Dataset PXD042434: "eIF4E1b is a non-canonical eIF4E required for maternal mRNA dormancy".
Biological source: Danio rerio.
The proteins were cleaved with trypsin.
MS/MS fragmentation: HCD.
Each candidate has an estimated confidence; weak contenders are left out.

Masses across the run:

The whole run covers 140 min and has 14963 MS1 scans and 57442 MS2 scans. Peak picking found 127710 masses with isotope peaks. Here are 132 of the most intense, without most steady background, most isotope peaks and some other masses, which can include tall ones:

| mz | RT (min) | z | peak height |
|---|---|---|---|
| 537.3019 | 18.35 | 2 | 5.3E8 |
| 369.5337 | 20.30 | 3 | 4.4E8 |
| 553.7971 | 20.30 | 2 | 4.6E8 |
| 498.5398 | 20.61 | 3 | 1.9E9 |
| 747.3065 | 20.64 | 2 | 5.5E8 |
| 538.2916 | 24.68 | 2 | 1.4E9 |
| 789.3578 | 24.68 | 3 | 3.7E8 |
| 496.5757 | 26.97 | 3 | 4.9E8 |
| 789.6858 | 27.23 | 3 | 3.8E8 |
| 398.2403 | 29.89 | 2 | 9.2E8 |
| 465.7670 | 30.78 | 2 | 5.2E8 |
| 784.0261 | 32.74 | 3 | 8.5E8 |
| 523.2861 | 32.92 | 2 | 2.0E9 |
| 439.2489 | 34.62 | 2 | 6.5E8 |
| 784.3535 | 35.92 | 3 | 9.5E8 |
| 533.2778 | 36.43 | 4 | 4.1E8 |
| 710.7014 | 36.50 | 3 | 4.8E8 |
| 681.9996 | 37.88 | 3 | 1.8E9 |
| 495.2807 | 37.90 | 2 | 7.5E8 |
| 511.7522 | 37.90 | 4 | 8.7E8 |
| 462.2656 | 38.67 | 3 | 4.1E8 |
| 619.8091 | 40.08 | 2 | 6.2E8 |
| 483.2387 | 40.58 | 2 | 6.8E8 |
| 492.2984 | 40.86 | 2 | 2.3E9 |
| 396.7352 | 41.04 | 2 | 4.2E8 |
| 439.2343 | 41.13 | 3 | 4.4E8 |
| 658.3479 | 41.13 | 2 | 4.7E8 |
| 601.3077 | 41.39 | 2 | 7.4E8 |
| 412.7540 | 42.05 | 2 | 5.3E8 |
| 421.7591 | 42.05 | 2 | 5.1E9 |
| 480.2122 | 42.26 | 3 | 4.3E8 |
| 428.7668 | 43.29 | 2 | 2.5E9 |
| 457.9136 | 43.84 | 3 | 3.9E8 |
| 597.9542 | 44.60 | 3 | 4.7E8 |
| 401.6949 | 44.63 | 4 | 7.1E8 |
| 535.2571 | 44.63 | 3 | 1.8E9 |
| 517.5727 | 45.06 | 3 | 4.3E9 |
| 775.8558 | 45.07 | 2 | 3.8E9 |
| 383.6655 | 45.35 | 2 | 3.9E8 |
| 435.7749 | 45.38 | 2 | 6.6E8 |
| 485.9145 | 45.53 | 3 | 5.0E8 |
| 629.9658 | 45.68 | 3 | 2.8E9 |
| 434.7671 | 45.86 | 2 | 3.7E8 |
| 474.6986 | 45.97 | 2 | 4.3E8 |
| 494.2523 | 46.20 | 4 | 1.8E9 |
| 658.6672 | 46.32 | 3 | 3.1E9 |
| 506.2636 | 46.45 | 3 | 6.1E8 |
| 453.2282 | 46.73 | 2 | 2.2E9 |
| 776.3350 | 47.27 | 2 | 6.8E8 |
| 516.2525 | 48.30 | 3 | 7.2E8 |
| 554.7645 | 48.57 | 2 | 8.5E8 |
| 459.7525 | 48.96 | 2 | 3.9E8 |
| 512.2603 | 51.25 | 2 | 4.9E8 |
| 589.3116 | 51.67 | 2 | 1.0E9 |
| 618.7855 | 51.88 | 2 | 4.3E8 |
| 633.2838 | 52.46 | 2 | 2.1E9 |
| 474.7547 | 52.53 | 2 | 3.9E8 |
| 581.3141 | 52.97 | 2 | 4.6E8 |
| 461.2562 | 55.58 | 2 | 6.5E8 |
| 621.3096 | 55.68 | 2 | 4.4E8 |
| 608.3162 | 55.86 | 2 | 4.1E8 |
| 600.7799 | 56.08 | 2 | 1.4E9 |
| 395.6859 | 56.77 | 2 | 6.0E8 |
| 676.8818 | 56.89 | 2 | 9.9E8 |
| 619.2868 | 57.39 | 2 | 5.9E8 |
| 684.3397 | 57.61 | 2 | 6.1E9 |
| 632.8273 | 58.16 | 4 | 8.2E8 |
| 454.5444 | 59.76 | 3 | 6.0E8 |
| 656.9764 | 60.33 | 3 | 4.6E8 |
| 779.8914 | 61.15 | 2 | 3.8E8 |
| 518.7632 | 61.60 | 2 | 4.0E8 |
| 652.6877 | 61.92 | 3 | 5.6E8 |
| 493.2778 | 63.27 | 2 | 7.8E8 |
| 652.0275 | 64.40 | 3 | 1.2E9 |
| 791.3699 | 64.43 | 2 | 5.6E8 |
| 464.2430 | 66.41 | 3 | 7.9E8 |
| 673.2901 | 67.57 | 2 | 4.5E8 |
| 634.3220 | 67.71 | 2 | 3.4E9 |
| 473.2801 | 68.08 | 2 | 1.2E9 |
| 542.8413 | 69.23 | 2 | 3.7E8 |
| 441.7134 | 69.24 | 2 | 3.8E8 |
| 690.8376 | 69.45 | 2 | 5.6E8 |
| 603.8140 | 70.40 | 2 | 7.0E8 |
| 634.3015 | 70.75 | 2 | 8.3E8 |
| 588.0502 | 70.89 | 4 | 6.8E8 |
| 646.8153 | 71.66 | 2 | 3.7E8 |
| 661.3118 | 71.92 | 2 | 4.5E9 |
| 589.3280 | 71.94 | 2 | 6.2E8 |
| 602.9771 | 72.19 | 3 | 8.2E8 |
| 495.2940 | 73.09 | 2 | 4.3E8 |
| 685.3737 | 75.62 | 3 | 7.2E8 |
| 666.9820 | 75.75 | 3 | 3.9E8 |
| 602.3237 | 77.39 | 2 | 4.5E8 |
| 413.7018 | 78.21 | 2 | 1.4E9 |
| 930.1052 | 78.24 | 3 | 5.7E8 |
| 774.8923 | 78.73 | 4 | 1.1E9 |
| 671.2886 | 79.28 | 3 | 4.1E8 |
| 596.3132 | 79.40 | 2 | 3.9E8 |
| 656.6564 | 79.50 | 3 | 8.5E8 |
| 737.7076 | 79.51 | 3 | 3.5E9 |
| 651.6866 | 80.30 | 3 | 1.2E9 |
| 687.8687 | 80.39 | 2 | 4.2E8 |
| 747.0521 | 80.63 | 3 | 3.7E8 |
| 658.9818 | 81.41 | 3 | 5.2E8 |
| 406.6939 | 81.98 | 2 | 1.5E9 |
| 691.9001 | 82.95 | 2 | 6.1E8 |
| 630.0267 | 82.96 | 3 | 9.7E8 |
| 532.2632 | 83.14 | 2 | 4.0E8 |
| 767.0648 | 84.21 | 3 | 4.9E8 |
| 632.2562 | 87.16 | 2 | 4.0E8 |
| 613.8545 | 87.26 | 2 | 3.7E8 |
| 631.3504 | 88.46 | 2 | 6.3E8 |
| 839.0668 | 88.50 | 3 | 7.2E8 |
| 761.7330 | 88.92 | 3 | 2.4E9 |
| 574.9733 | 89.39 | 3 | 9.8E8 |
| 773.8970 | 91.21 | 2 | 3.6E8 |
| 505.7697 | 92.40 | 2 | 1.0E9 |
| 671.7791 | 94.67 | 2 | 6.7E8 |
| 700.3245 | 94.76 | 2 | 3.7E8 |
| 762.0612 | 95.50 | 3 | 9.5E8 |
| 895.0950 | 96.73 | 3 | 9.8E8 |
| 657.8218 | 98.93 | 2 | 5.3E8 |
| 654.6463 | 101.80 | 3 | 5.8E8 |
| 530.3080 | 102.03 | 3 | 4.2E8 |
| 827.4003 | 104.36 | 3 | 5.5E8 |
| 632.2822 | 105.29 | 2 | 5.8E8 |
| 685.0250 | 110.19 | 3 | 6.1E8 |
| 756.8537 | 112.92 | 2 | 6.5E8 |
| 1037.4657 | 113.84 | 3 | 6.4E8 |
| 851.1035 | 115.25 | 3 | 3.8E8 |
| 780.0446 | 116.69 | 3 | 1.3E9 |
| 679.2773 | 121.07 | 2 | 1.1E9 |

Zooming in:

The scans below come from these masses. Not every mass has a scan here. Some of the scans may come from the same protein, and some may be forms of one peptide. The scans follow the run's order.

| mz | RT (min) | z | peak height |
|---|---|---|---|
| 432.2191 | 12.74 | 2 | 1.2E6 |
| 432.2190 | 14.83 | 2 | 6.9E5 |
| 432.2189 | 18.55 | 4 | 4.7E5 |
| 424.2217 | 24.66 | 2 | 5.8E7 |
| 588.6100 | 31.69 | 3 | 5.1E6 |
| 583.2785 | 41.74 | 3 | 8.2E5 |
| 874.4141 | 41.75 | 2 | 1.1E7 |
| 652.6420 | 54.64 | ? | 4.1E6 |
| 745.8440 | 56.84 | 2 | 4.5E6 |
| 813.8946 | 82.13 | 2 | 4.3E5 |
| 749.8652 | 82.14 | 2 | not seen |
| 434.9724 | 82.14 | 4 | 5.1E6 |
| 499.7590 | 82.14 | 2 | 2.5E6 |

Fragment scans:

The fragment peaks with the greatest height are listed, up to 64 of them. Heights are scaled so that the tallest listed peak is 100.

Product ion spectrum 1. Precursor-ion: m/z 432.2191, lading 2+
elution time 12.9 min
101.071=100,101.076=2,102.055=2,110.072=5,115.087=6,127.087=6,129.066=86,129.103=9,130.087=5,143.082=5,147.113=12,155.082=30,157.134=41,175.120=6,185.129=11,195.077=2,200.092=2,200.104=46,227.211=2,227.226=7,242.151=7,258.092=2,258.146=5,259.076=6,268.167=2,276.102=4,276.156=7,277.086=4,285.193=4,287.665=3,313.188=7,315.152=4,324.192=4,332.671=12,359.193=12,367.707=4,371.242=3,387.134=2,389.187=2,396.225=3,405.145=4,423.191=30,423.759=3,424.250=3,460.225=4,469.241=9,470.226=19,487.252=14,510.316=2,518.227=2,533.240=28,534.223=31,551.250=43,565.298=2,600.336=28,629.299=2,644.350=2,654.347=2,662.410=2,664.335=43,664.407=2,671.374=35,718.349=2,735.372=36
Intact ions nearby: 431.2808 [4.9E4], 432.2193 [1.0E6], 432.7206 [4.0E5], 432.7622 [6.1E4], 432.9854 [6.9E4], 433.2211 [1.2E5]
Likeliest peptide: GAALQM[Oxidation]EK (95%)
Protein: Myosin-11a isoform X1 (myh11a, A0A8M9QFE6)
Fragment assignments:
101.071: a_2
102.055: E immonium
115.087: int(AA-CO)
129.066: b_2
129.103: y_1-H2O
130.087: y_1-NH3
143.082: int(AA)
147.113: y_1
157.134: int(AL-CO)
185.129: int(AL)
200.104: b_3
242.151: int(LQ)
258.146: y_2-H2O
259.076: int(M[Oxidation]E-H2O)
276.102: int(QM[Oxidation])
276.156: y_2
277.086: int(M[Oxidation]E)
285.193: a_4
313.188: b_4
332.671: y_5++
359.193: y_3-CH4SO
387.134: int(QM[Oxidation]E-H2O)
389.187: int(LQM[Oxidation])
405.145: int(QM[Oxidation]E)
423.191: y_3
460.225: int(ALQM[Oxidation])
487.252: y_4-CH4SO
518.227: int(LQM[Oxidation]E)
533.240: y_4-H2O
534.223: y_4-NH3
551.250: y_4
600.336: y_5-CH4SO
664.335: y_5
671.374: y_6-CH4SO
718.349: y_6-NH3
735.372: y_6

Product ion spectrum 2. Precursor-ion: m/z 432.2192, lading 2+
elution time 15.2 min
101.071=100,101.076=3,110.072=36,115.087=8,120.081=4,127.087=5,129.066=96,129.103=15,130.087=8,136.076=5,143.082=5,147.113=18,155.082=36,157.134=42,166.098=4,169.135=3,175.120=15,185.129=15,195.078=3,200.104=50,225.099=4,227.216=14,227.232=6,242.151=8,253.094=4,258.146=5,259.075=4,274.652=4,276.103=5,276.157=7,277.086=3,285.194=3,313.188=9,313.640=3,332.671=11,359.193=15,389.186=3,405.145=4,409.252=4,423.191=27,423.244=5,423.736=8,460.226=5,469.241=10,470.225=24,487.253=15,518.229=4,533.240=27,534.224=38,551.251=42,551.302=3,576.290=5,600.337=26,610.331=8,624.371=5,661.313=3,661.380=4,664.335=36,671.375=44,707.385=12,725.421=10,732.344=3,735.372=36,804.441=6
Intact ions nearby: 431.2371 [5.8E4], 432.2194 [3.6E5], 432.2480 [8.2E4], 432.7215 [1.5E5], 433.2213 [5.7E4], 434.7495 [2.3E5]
Same precursor as scan 1, but 2 min later. Shared peaks include that scan's b_4, y_1, y_2, y_3, y_4, y_5, y_5++ and y_6.
Likeliest peptide: GAALQM[Oxidation]EK (95%)
Protein: Myosin-11a isoform X1 (myh11a, A0A8M9QFE6)
Fragment assignments:
101.071: a_2
115.087: int(AA-CO)
129.066: b_2
129.103: y_1-H2O
130.087: y_1-NH3
143.082: int(AA)
147.113: y_1
157.134: int(AL-CO)
185.129: int(AL)
200.104: b_3
242.151: int(LQ)
258.146: y_2-H2O
259.075: int(M[Oxidation]E-H2O)
276.103: int(QM[Oxidation])
276.157: y_2
277.086: int(M[Oxidation]E)
285.194: a_4
313.188: b_4
332.671: y_5++
359.193: y_3-CH4SO
389.186: int(LQM[Oxidation])
405.145: int(QM[Oxidation]E)
423.191: y_3
460.226: int(ALQM[Oxidation])
487.253: y_4-CH4SO
518.229: int(LQM[Oxidation]E)
533.240: y_4-H2O
534.224: y_4-NH3
551.251: y_4
600.337: y_5-CH4SO
664.335: y_5
671.375: y_6-CH4SO
735.372: y_6

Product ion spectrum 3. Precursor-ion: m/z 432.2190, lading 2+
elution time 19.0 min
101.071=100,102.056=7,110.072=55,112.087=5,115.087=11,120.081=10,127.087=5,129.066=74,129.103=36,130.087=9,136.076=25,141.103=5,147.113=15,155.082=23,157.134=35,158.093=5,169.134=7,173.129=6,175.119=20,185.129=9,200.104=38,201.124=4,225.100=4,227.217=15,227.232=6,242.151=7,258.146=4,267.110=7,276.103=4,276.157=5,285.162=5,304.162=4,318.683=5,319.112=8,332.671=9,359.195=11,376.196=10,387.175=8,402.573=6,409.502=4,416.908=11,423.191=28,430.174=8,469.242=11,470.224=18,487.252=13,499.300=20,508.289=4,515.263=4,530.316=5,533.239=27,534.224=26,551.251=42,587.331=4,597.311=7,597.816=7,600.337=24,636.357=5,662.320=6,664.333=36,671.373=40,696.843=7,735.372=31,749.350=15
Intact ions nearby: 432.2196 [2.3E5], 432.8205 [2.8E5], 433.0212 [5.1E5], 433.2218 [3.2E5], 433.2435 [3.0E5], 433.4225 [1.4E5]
The same precursor as scan 1, but 6 min later. The peaks in common include that scan's b_3, y_1, y_2, y_3, y_4, y_5, y_5++ and y_6.
Likeliest peptide: GAALQM[Oxidation]EK (95%)
Protein: Myosin-11a isoform X1 (myh11a, A0A8M9QFE6)
Fragment assignments:
101.071: a_2
102.056: E immonium
129.066: b_2
129.103: y_1-H2O
130.087: y_1-NH3
147.113: y_1
157.134: int(AL-CO)
185.129: int(AL)
200.104: b_3
242.151: int(LQ)
258.146: y_2-H2O
276.103: int(QM[Oxidation])
276.157: y_2
332.671: y_5++
359.195: y_3-CH4SO
423.191: y_3
487.252: y_4-CH4SO
533.239: y_4-H2O
534.224: y_4-NH3
551.251: y_4
600.337: y_5-CH4SO
664.333: y_5
671.373: y_6-CH4SO
735.372: y_6

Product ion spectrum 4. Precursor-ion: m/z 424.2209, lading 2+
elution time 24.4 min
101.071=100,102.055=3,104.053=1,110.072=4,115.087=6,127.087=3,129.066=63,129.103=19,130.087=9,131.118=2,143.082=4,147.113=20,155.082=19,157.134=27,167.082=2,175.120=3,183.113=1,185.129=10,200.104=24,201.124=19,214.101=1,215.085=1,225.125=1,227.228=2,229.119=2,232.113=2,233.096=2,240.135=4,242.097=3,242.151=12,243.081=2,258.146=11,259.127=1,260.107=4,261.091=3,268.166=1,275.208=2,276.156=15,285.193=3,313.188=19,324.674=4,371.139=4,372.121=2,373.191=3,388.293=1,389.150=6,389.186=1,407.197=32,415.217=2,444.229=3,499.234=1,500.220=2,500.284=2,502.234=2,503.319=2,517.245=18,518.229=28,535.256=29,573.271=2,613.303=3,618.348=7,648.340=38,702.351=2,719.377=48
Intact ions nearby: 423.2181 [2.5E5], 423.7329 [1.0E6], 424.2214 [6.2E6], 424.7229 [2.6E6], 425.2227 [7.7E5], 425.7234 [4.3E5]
Compared with scan 3, this peptide measures about 16.00 Da lighter. The peaks in common include scan 3's b_2, b_3, y_1 and y_2. Moved by the same mass, divided by the ion's charge: scan 3's y_3 to 407.197, y_4 to 535.256, y_5 to 648.340, y_5++ to 324.674, y_6 to 719.377.
Likeliest peptide: GAALQMEK (99%)
Protein: Myosin-11a isoform X1 (myh11a, A0A8M9QFE6)
Fragment assignments:
101.071: a_2
102.055: E immonium
104.053: M immonium
115.087: int(AA-CO)
129.066: b_2
129.103: y_1-H2O
130.087: y_1-NH3
143.082: int(AA)
147.113: y_1
157.134: int(AL-CO)
185.129: int(AL)
200.104: b_3
232.113: int(QM-CO)
233.096: int(ME-CO)
242.151: int(LQ)
243.081: int(ME-H2O)
258.146: y_2-H2O
259.127: y_2-NH3
260.107: int(QM)
261.091: int(ME)
276.156: y_2
285.193: a_4
313.188: b_4
324.674: y_5++
371.139: int(QME-H2O)
373.191: int(LQM)
389.150: int(QME)
389.186: y_3-H2O
407.197: y_3
415.217: precursor-H2O++
444.229: int(ALQM)
502.234: int(LQME)
517.245: y_4-H2O
518.229: y_4-NH3
535.256: y_4
648.340: y_5
702.351: y_6-NH3
719.377: y_6

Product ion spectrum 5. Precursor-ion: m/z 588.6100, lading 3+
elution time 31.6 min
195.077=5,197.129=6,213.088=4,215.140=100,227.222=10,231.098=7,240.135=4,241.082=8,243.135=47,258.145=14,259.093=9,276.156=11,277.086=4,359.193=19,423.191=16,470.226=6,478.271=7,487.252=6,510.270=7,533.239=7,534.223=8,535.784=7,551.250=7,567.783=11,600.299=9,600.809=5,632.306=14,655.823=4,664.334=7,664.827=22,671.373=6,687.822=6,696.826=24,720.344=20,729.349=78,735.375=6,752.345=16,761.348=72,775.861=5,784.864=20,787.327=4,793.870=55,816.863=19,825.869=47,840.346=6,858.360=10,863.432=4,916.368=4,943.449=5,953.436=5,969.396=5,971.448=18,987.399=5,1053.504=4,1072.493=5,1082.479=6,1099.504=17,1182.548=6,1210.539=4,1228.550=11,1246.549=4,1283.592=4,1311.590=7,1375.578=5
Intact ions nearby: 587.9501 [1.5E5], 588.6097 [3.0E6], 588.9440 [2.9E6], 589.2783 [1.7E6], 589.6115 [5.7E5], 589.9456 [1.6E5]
Compared with scan 2, this peptide measures about 900.38 Da heavier. Shared peaks include that scan's y_2, y_3, y_4, y_5 and y_6.
Likeliest peptide: LEEEEDRGAALQM[Oxidation]EK (99%)
Protein: Myosin-11a isoform X1 (myh11a, A0A8M9QFE6)
Fragment assignments:
215.140: a_2
231.098: int(EE-CO)
241.082: int(EE-H2O)
243.135: b_2
258.145: y_2-H2O
259.093: int(EE)
276.156: y_2
277.086: int(M[Oxidation]E)
359.193: y_3-CH4SO
423.191: y_3
478.271: y_9-CH4SO++
487.252: y_4-CH4SO
510.270: y_9++
533.239: y_4-H2O
534.223: y_4-NH3
535.784: y_10-CH4SO++
551.250: y_4
567.783: y_10++
632.306: y_11++
664.334: y_5
664.827: y_12-CH4SO++
671.373: y_6-CH4SO
687.822: y_12-H2O++
696.826: y_12++
729.349: y_13-CH4SO++
735.375: y_6
752.345: y_13-H2O++
761.348: y_13++
793.870: y_14-CH4SO++
816.863: y_14-H2O++
825.869: y_14++
863.432: y_8
1082.479: b_10-H2O

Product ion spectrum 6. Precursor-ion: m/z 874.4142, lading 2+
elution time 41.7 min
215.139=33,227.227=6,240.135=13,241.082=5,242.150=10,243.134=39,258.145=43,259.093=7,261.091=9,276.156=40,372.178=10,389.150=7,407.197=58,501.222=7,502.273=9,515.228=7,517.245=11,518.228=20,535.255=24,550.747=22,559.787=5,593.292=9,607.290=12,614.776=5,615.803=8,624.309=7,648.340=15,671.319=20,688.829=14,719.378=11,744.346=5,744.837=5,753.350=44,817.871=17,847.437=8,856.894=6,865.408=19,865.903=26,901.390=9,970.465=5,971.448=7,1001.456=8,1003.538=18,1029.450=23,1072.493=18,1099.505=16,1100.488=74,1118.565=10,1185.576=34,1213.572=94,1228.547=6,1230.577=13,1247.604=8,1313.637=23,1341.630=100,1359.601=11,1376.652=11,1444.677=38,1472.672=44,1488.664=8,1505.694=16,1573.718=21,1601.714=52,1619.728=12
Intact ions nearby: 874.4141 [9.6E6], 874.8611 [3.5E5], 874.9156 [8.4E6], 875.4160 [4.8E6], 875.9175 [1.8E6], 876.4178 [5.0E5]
Relative to scan 5, the neutral mass is about 15.99 Da lighter. The peaks in common include that scan's b_2 and y_2. Moved by the same mass: scan 5's y_3 to 407.197, y_4 to 535.255, y_5 to 648.340, y_6 to 719.378, y_8 to 847.437.
Likeliest peptide: LEEEEDRGAALQMEK (99%)
Protein: Myosin-11a isoform X1 (myh11a, A0A8M9QFE6)
Fragment assignments:
215.139: a_2
241.082: int(EE-H2O)
242.150: int(LQ)
243.134: b_2
258.145: y_2-H2O
259.093: int(EE)
261.091: int(ME)
276.156: y_2
372.178: b_3
389.150: int(QME)
407.197: y_3
501.222: b_4
502.273: y_9++
515.228: b_9++
517.245: y_4-H2O
518.228: y_4-NH3
535.255: y_4
550.747: b_10++
559.787: y_10++
607.290: b_11++
624.309: y_11++
648.340: y_5
671.319: b_12++
688.829: y_12++
719.378: y_6
744.346: y_13-H2O++
744.837: y_13-NH3++
753.350: y_13++
817.871: y_14++
847.437: y_8
865.408: precursor-H2O++
865.903: precursor-NH3++
901.390: b_7
1001.456: a_9
1003.538: y_9
1029.450: b_9
1072.493: a_10
1100.488: b_10
1118.565: y_10
1185.576: a_11
1213.572: b_11
1230.577: y_11-NH3
1247.604: y_11
1313.637: a_12
1341.630: b_12
1376.652: y_12
1444.677: a_13
1472.672: b_13
1488.664: y_13-NH3
1505.694: y_13
1573.718: a_14
1601.714: b_14

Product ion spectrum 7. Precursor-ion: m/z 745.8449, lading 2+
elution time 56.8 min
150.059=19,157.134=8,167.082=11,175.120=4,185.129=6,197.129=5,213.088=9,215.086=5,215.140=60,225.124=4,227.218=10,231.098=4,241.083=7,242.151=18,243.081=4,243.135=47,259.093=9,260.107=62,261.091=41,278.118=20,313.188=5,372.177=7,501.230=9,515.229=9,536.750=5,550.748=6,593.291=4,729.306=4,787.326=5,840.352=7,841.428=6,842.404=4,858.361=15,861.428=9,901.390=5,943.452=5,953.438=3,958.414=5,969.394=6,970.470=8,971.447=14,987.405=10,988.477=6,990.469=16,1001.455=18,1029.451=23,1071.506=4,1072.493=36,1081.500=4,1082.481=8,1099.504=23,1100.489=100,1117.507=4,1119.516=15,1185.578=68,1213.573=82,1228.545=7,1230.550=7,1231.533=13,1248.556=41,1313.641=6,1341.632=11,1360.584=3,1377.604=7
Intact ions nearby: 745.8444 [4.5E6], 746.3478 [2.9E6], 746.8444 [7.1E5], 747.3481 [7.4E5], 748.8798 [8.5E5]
Compared with scan 6, the neutral mass is about 257.14 Da lighter. Shared peaks include that scan's b_3, b_7, b_9, b_9++, b_10, b_10++, b_11 and b_12. Moved by the same mass: that scan's y_3 to 150.059 (y_1 here), y_4 to 278.118 (y_2 here), y_10 to 861.428 (y_8 here), y_11 to 990.469 (y_9 here), y_12 to 1119.516 (y_10 here).
Likeliest peptide: LEEEEDRGAALQM (99%)
Protein: Myosin-11a isoform X1 (myh11a, A0A8M9QFE6)
Fragment assignments:
150.059: y_1
157.134: int(AL-CO)
185.129: int(AL)
215.140: a_2
225.124: b_2-H2O
231.098: int(EE-CO)
241.083: int(EE-H2O)
242.151: int(LQ)
243.135: b_2
259.093: int(EE)
260.107: y_2-H2O
261.091: y_2-NH3
278.118: y_2
313.188: int(ALQ)
372.177: b_3
515.229: b_9++
550.748: b_10++
861.428: y_8
901.390: b_7
958.414: b_8
990.469: y_9
1001.455: a_9
1029.451: b_9
1072.493: a_10
1082.481: b_10-H2O
1100.489: b_10
1119.516: y_10
1185.578: a_11
1213.573: b_11
1230.550: y_11-H2O
1231.533: y_11-NH3
1248.556: y_11
1313.641: a_12
1341.632: b_12
1360.584: y_12-NH3
1377.604: y_12

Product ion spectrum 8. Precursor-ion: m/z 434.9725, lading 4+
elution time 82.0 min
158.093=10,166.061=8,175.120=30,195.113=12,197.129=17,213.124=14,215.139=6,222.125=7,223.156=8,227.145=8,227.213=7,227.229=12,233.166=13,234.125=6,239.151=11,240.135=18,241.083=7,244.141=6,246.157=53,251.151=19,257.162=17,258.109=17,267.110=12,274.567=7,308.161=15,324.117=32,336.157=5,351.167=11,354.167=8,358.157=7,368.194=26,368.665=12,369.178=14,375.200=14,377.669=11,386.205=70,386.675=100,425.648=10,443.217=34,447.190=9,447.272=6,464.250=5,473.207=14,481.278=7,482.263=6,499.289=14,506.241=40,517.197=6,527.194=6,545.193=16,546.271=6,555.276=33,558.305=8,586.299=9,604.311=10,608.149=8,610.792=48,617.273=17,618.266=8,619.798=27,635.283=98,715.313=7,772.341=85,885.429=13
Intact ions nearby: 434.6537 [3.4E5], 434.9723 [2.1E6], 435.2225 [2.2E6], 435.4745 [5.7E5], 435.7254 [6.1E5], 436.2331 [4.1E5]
Likeliest peptide: KQELEE[Dehydrated]ILHEMEAR (80%); or KQELE[Dehydrated]EILHEMEAR (5%)
The fragments leave the site open.
Protein: Myosin-11a isoform X1 (myh11a, A0A8M9QFE6)
Fragment assignments (first sequence):
158.093: y_1-NH3
175.120: y_1
223.156: int(LH-CO)
239.151: b_2-H2O
240.135: b_2-NH3
241.083: int(EE[Dehydrated])
246.157: y_2
251.151: int(LH)
257.162: b_2
258.109: int(QE)
267.110: int(HE)
336.157: int(LEE[Dehydrated]-H2O)
354.167: int(LEE[Dehydrated])
369.178: b_3-NH3
375.200: y_3
377.669: y_6-H2O++
386.205: b_3
386.675: y_6++
443.217: y_7++
481.278: b_4-H2O
482.263: b_4-NH3
499.289: b_4
506.241: y_4
527.194: int(HEME)
546.271: y_9-H2O++
555.276: y_9++
610.792: y_10-H2O++
617.273: y_5-H2O
619.798: y_10++
635.283: y_5
772.341: y_6
885.429: y_7

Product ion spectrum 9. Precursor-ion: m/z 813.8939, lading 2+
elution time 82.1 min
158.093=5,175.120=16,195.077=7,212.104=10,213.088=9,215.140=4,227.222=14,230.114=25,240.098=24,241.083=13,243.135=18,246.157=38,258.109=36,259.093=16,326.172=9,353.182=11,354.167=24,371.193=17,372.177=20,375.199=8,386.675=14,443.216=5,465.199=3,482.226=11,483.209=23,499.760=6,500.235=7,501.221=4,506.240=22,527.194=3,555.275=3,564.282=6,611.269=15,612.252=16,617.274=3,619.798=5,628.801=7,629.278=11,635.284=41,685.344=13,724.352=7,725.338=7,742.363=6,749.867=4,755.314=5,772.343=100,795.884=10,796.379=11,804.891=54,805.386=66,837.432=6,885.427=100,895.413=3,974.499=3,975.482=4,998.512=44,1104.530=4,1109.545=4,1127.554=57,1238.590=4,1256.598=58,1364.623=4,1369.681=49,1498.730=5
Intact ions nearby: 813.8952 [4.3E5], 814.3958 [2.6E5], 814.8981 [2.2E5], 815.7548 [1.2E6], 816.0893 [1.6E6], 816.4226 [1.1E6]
Likeliest peptide: QELEEILHEMEAR (99%)
Protein: Myosin-11a isoform X1 (myh11a, A0A8M9QFE6)
Fragment assignments:
158.093: y_1-NH3
175.120: y_1
215.140: int(EL-CO)
230.114: a_2
240.098: b_2-H2O
241.083: b_2-NH3
243.135: int(EL)
246.157: y_2
258.109: b_2
259.093: int(EE)
353.182: b_3-H2O
354.167: b_3-NH3
371.193: b_3
372.177: int(ELE)
375.199: y_3
386.675: y_6++
443.216: y_7++
482.226: b_4-H2O
483.209: b_4-NH3
499.760: y_8++
500.235: b_4
501.221: int(ELEE)
506.240: y_4
527.194: int(HEME)
555.275: y_9-H2O++
564.282: y_9++
611.269: b_5-H2O
612.252: b_5-NH3
617.274: y_5-H2O
619.798: y_10-H2O++
628.801: y_10++
629.278: b_5
635.284: y_5
685.344: y_11++
724.352: b_6-H2O
725.338: b_6-NH3
742.363: b_6
749.867: y_12++
755.314: y_6-NH3
772.343: y_6
804.891: precursor-H2O++
805.386: precursor-NH3++
837.432: b_7-H2O
885.427: y_7
974.499: b_8-H2O
975.482: b_8-NH3
998.512: y_8
1104.530: b_9-NH3
1109.545: y_9-H2O
1127.554: y_9
1238.590: y_10-H2O
1256.598: y_10
1369.681: y_11
1498.730: y_12

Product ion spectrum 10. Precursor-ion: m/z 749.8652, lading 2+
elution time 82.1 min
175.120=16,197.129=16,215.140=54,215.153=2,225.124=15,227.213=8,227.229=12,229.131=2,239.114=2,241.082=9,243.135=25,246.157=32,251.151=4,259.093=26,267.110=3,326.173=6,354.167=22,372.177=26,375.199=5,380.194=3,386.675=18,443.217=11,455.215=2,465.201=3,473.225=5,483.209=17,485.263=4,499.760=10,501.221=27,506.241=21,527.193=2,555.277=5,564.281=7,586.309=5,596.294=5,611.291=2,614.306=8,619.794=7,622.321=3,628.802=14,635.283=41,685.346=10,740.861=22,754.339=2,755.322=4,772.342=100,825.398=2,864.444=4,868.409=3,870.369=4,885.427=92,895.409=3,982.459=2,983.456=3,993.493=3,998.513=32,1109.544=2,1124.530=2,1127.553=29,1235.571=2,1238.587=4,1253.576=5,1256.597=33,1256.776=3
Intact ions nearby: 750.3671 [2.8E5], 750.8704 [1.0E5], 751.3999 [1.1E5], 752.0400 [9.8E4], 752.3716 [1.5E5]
Against scan 9, the neutral mass is about 128.06 Da lighter. The peaks in common include scan 9's y_7++, y_8, y_8++, y_9, y_9++, y_10, y_10++ and y_11++. Shifted by that mass: that scan's b_3 to 243.135 (b_2 here), b_4 to 372.177 (b_3 here), b_5 to 501.221 (b_4 here), b_6 to 614.306 (b_5 here).
Likeliest peptide: ELEEILHEMEAR (99%)
Protein: Myosin-11a isoform X1 (myh11a, A0A8M9QFE6)
Fragment assignments:
175.120: y_1
215.140: a_2
225.124: b_2-H2O
229.131: y_2-NH3
239.114: int(HE-CO)
241.082: int(EE-H2O)
243.135: b_2
246.157: y_2
251.151: int(LH)
259.093: int(EE)
267.110: int(HE)
354.167: b_3-H2O
372.177: b_3
375.199: y_3
380.194: int(LHE)
386.675: y_6++
443.217: y_7++
473.225: a_4
483.209: b_4-H2O
485.263: int(LEEI)
499.760: y_8++
501.221: b_4
506.241: y_4
527.193: int(HEME)
555.277: y_9-H2O++
564.281: y_9++
586.309: a_5
596.294: b_5-H2O
614.306: b_5
619.794: y_10-H2O++
628.802: y_10++
635.283: y_5
685.346: y_11++
740.861: precursor-H2O++
754.339: y_6-H2O
755.322: y_6-NH3
772.342: y_6
864.444: b_7
868.409: y_7-NH3
885.427: y_7
993.493: b_8
998.513: y_8
1109.544: y_9-H2O
1124.530: b_9
1127.553: y_9
1235.571: b_10-H2O
1238.587: y_10-H2O
1253.576: b_10
1256.597: y_10

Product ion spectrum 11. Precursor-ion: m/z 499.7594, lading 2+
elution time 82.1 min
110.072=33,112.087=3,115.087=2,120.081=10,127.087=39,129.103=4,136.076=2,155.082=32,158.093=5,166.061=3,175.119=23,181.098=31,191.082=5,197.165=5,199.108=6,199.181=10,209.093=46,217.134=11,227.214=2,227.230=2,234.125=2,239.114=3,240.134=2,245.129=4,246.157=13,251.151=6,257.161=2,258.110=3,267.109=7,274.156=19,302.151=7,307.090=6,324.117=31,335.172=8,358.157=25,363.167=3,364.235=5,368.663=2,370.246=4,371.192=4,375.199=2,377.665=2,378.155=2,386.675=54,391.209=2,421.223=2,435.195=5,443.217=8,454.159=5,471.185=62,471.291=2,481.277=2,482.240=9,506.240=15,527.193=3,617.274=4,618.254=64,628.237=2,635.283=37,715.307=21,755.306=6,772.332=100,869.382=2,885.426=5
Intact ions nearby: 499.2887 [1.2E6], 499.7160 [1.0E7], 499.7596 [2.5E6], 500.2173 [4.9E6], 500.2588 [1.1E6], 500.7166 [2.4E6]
Against scan 10, the neutral mass is about 500.21 Da lighter. Shared peaks include that scan's y_1, y_2, y_3, y_4, y_5, y_6++, y_7 and y_7++. Shifted by that mass: that scan's b_7 to 364.235 (b_3 here).
Likeliest peptide: ILHEMEAR (99%)
Protein: Myosin-11a isoform X1 (myh11a, A0A8M9QFE6)
Fragment assignments:
110.072: H immonium
112.087: R-NH3 immonium
158.093: y_1-NH3
175.119: y_1
199.181: a_2
239.114: int(HE-CO)
246.157: y_2
251.151: int(LH)
267.109: int(HE)
364.235: b_3
375.199: y_3
377.665: y_6-H2O++
386.675: y_6++
443.217: y_7++
506.240: y_4
527.193: int(HEME)
617.274: y_5-H2O
618.254: y_5-NH3
635.283: y_5
885.426: y_7

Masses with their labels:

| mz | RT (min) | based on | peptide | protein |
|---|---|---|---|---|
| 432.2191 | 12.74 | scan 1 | GAALQM[Oxidation]EK | myh11a |
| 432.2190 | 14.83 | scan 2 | GAALQM[Oxidation]EK | myh11a |
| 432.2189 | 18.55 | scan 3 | GAALQM[Oxidation]EK | myh11a |
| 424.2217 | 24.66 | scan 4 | GAALQMEK | myh11a |
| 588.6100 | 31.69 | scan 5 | LEEEEDRGAALQM[Oxidation]EK | myh11a |
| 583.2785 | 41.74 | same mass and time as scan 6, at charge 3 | LEEEEDRGAALQMEK | myh11a |
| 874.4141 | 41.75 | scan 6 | LEEEEDRGAALQMEK | myh11a |
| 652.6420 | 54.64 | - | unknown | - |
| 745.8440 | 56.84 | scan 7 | LEEEEDRGAALQM | myh11a |
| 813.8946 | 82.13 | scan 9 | QELEEILHEMEAR | myh11a |
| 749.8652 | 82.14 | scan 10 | ELEEILHEMEAR | myh11a |
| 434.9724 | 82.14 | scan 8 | KQELEE[Dehydrated]ILHEMEAR (site uncertain) | myh11a |
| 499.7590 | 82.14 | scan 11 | ILHEMEAR | myh11a |

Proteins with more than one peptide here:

- Scans 1, 2, 3, 4, 5, 6, 7, 8, 9, 10 and 11: 7 peptides of Myosin-11a isoform X1 (myh11a, A0A8M9QFE6). These scans cover residues 924-952 of its 1983 residues.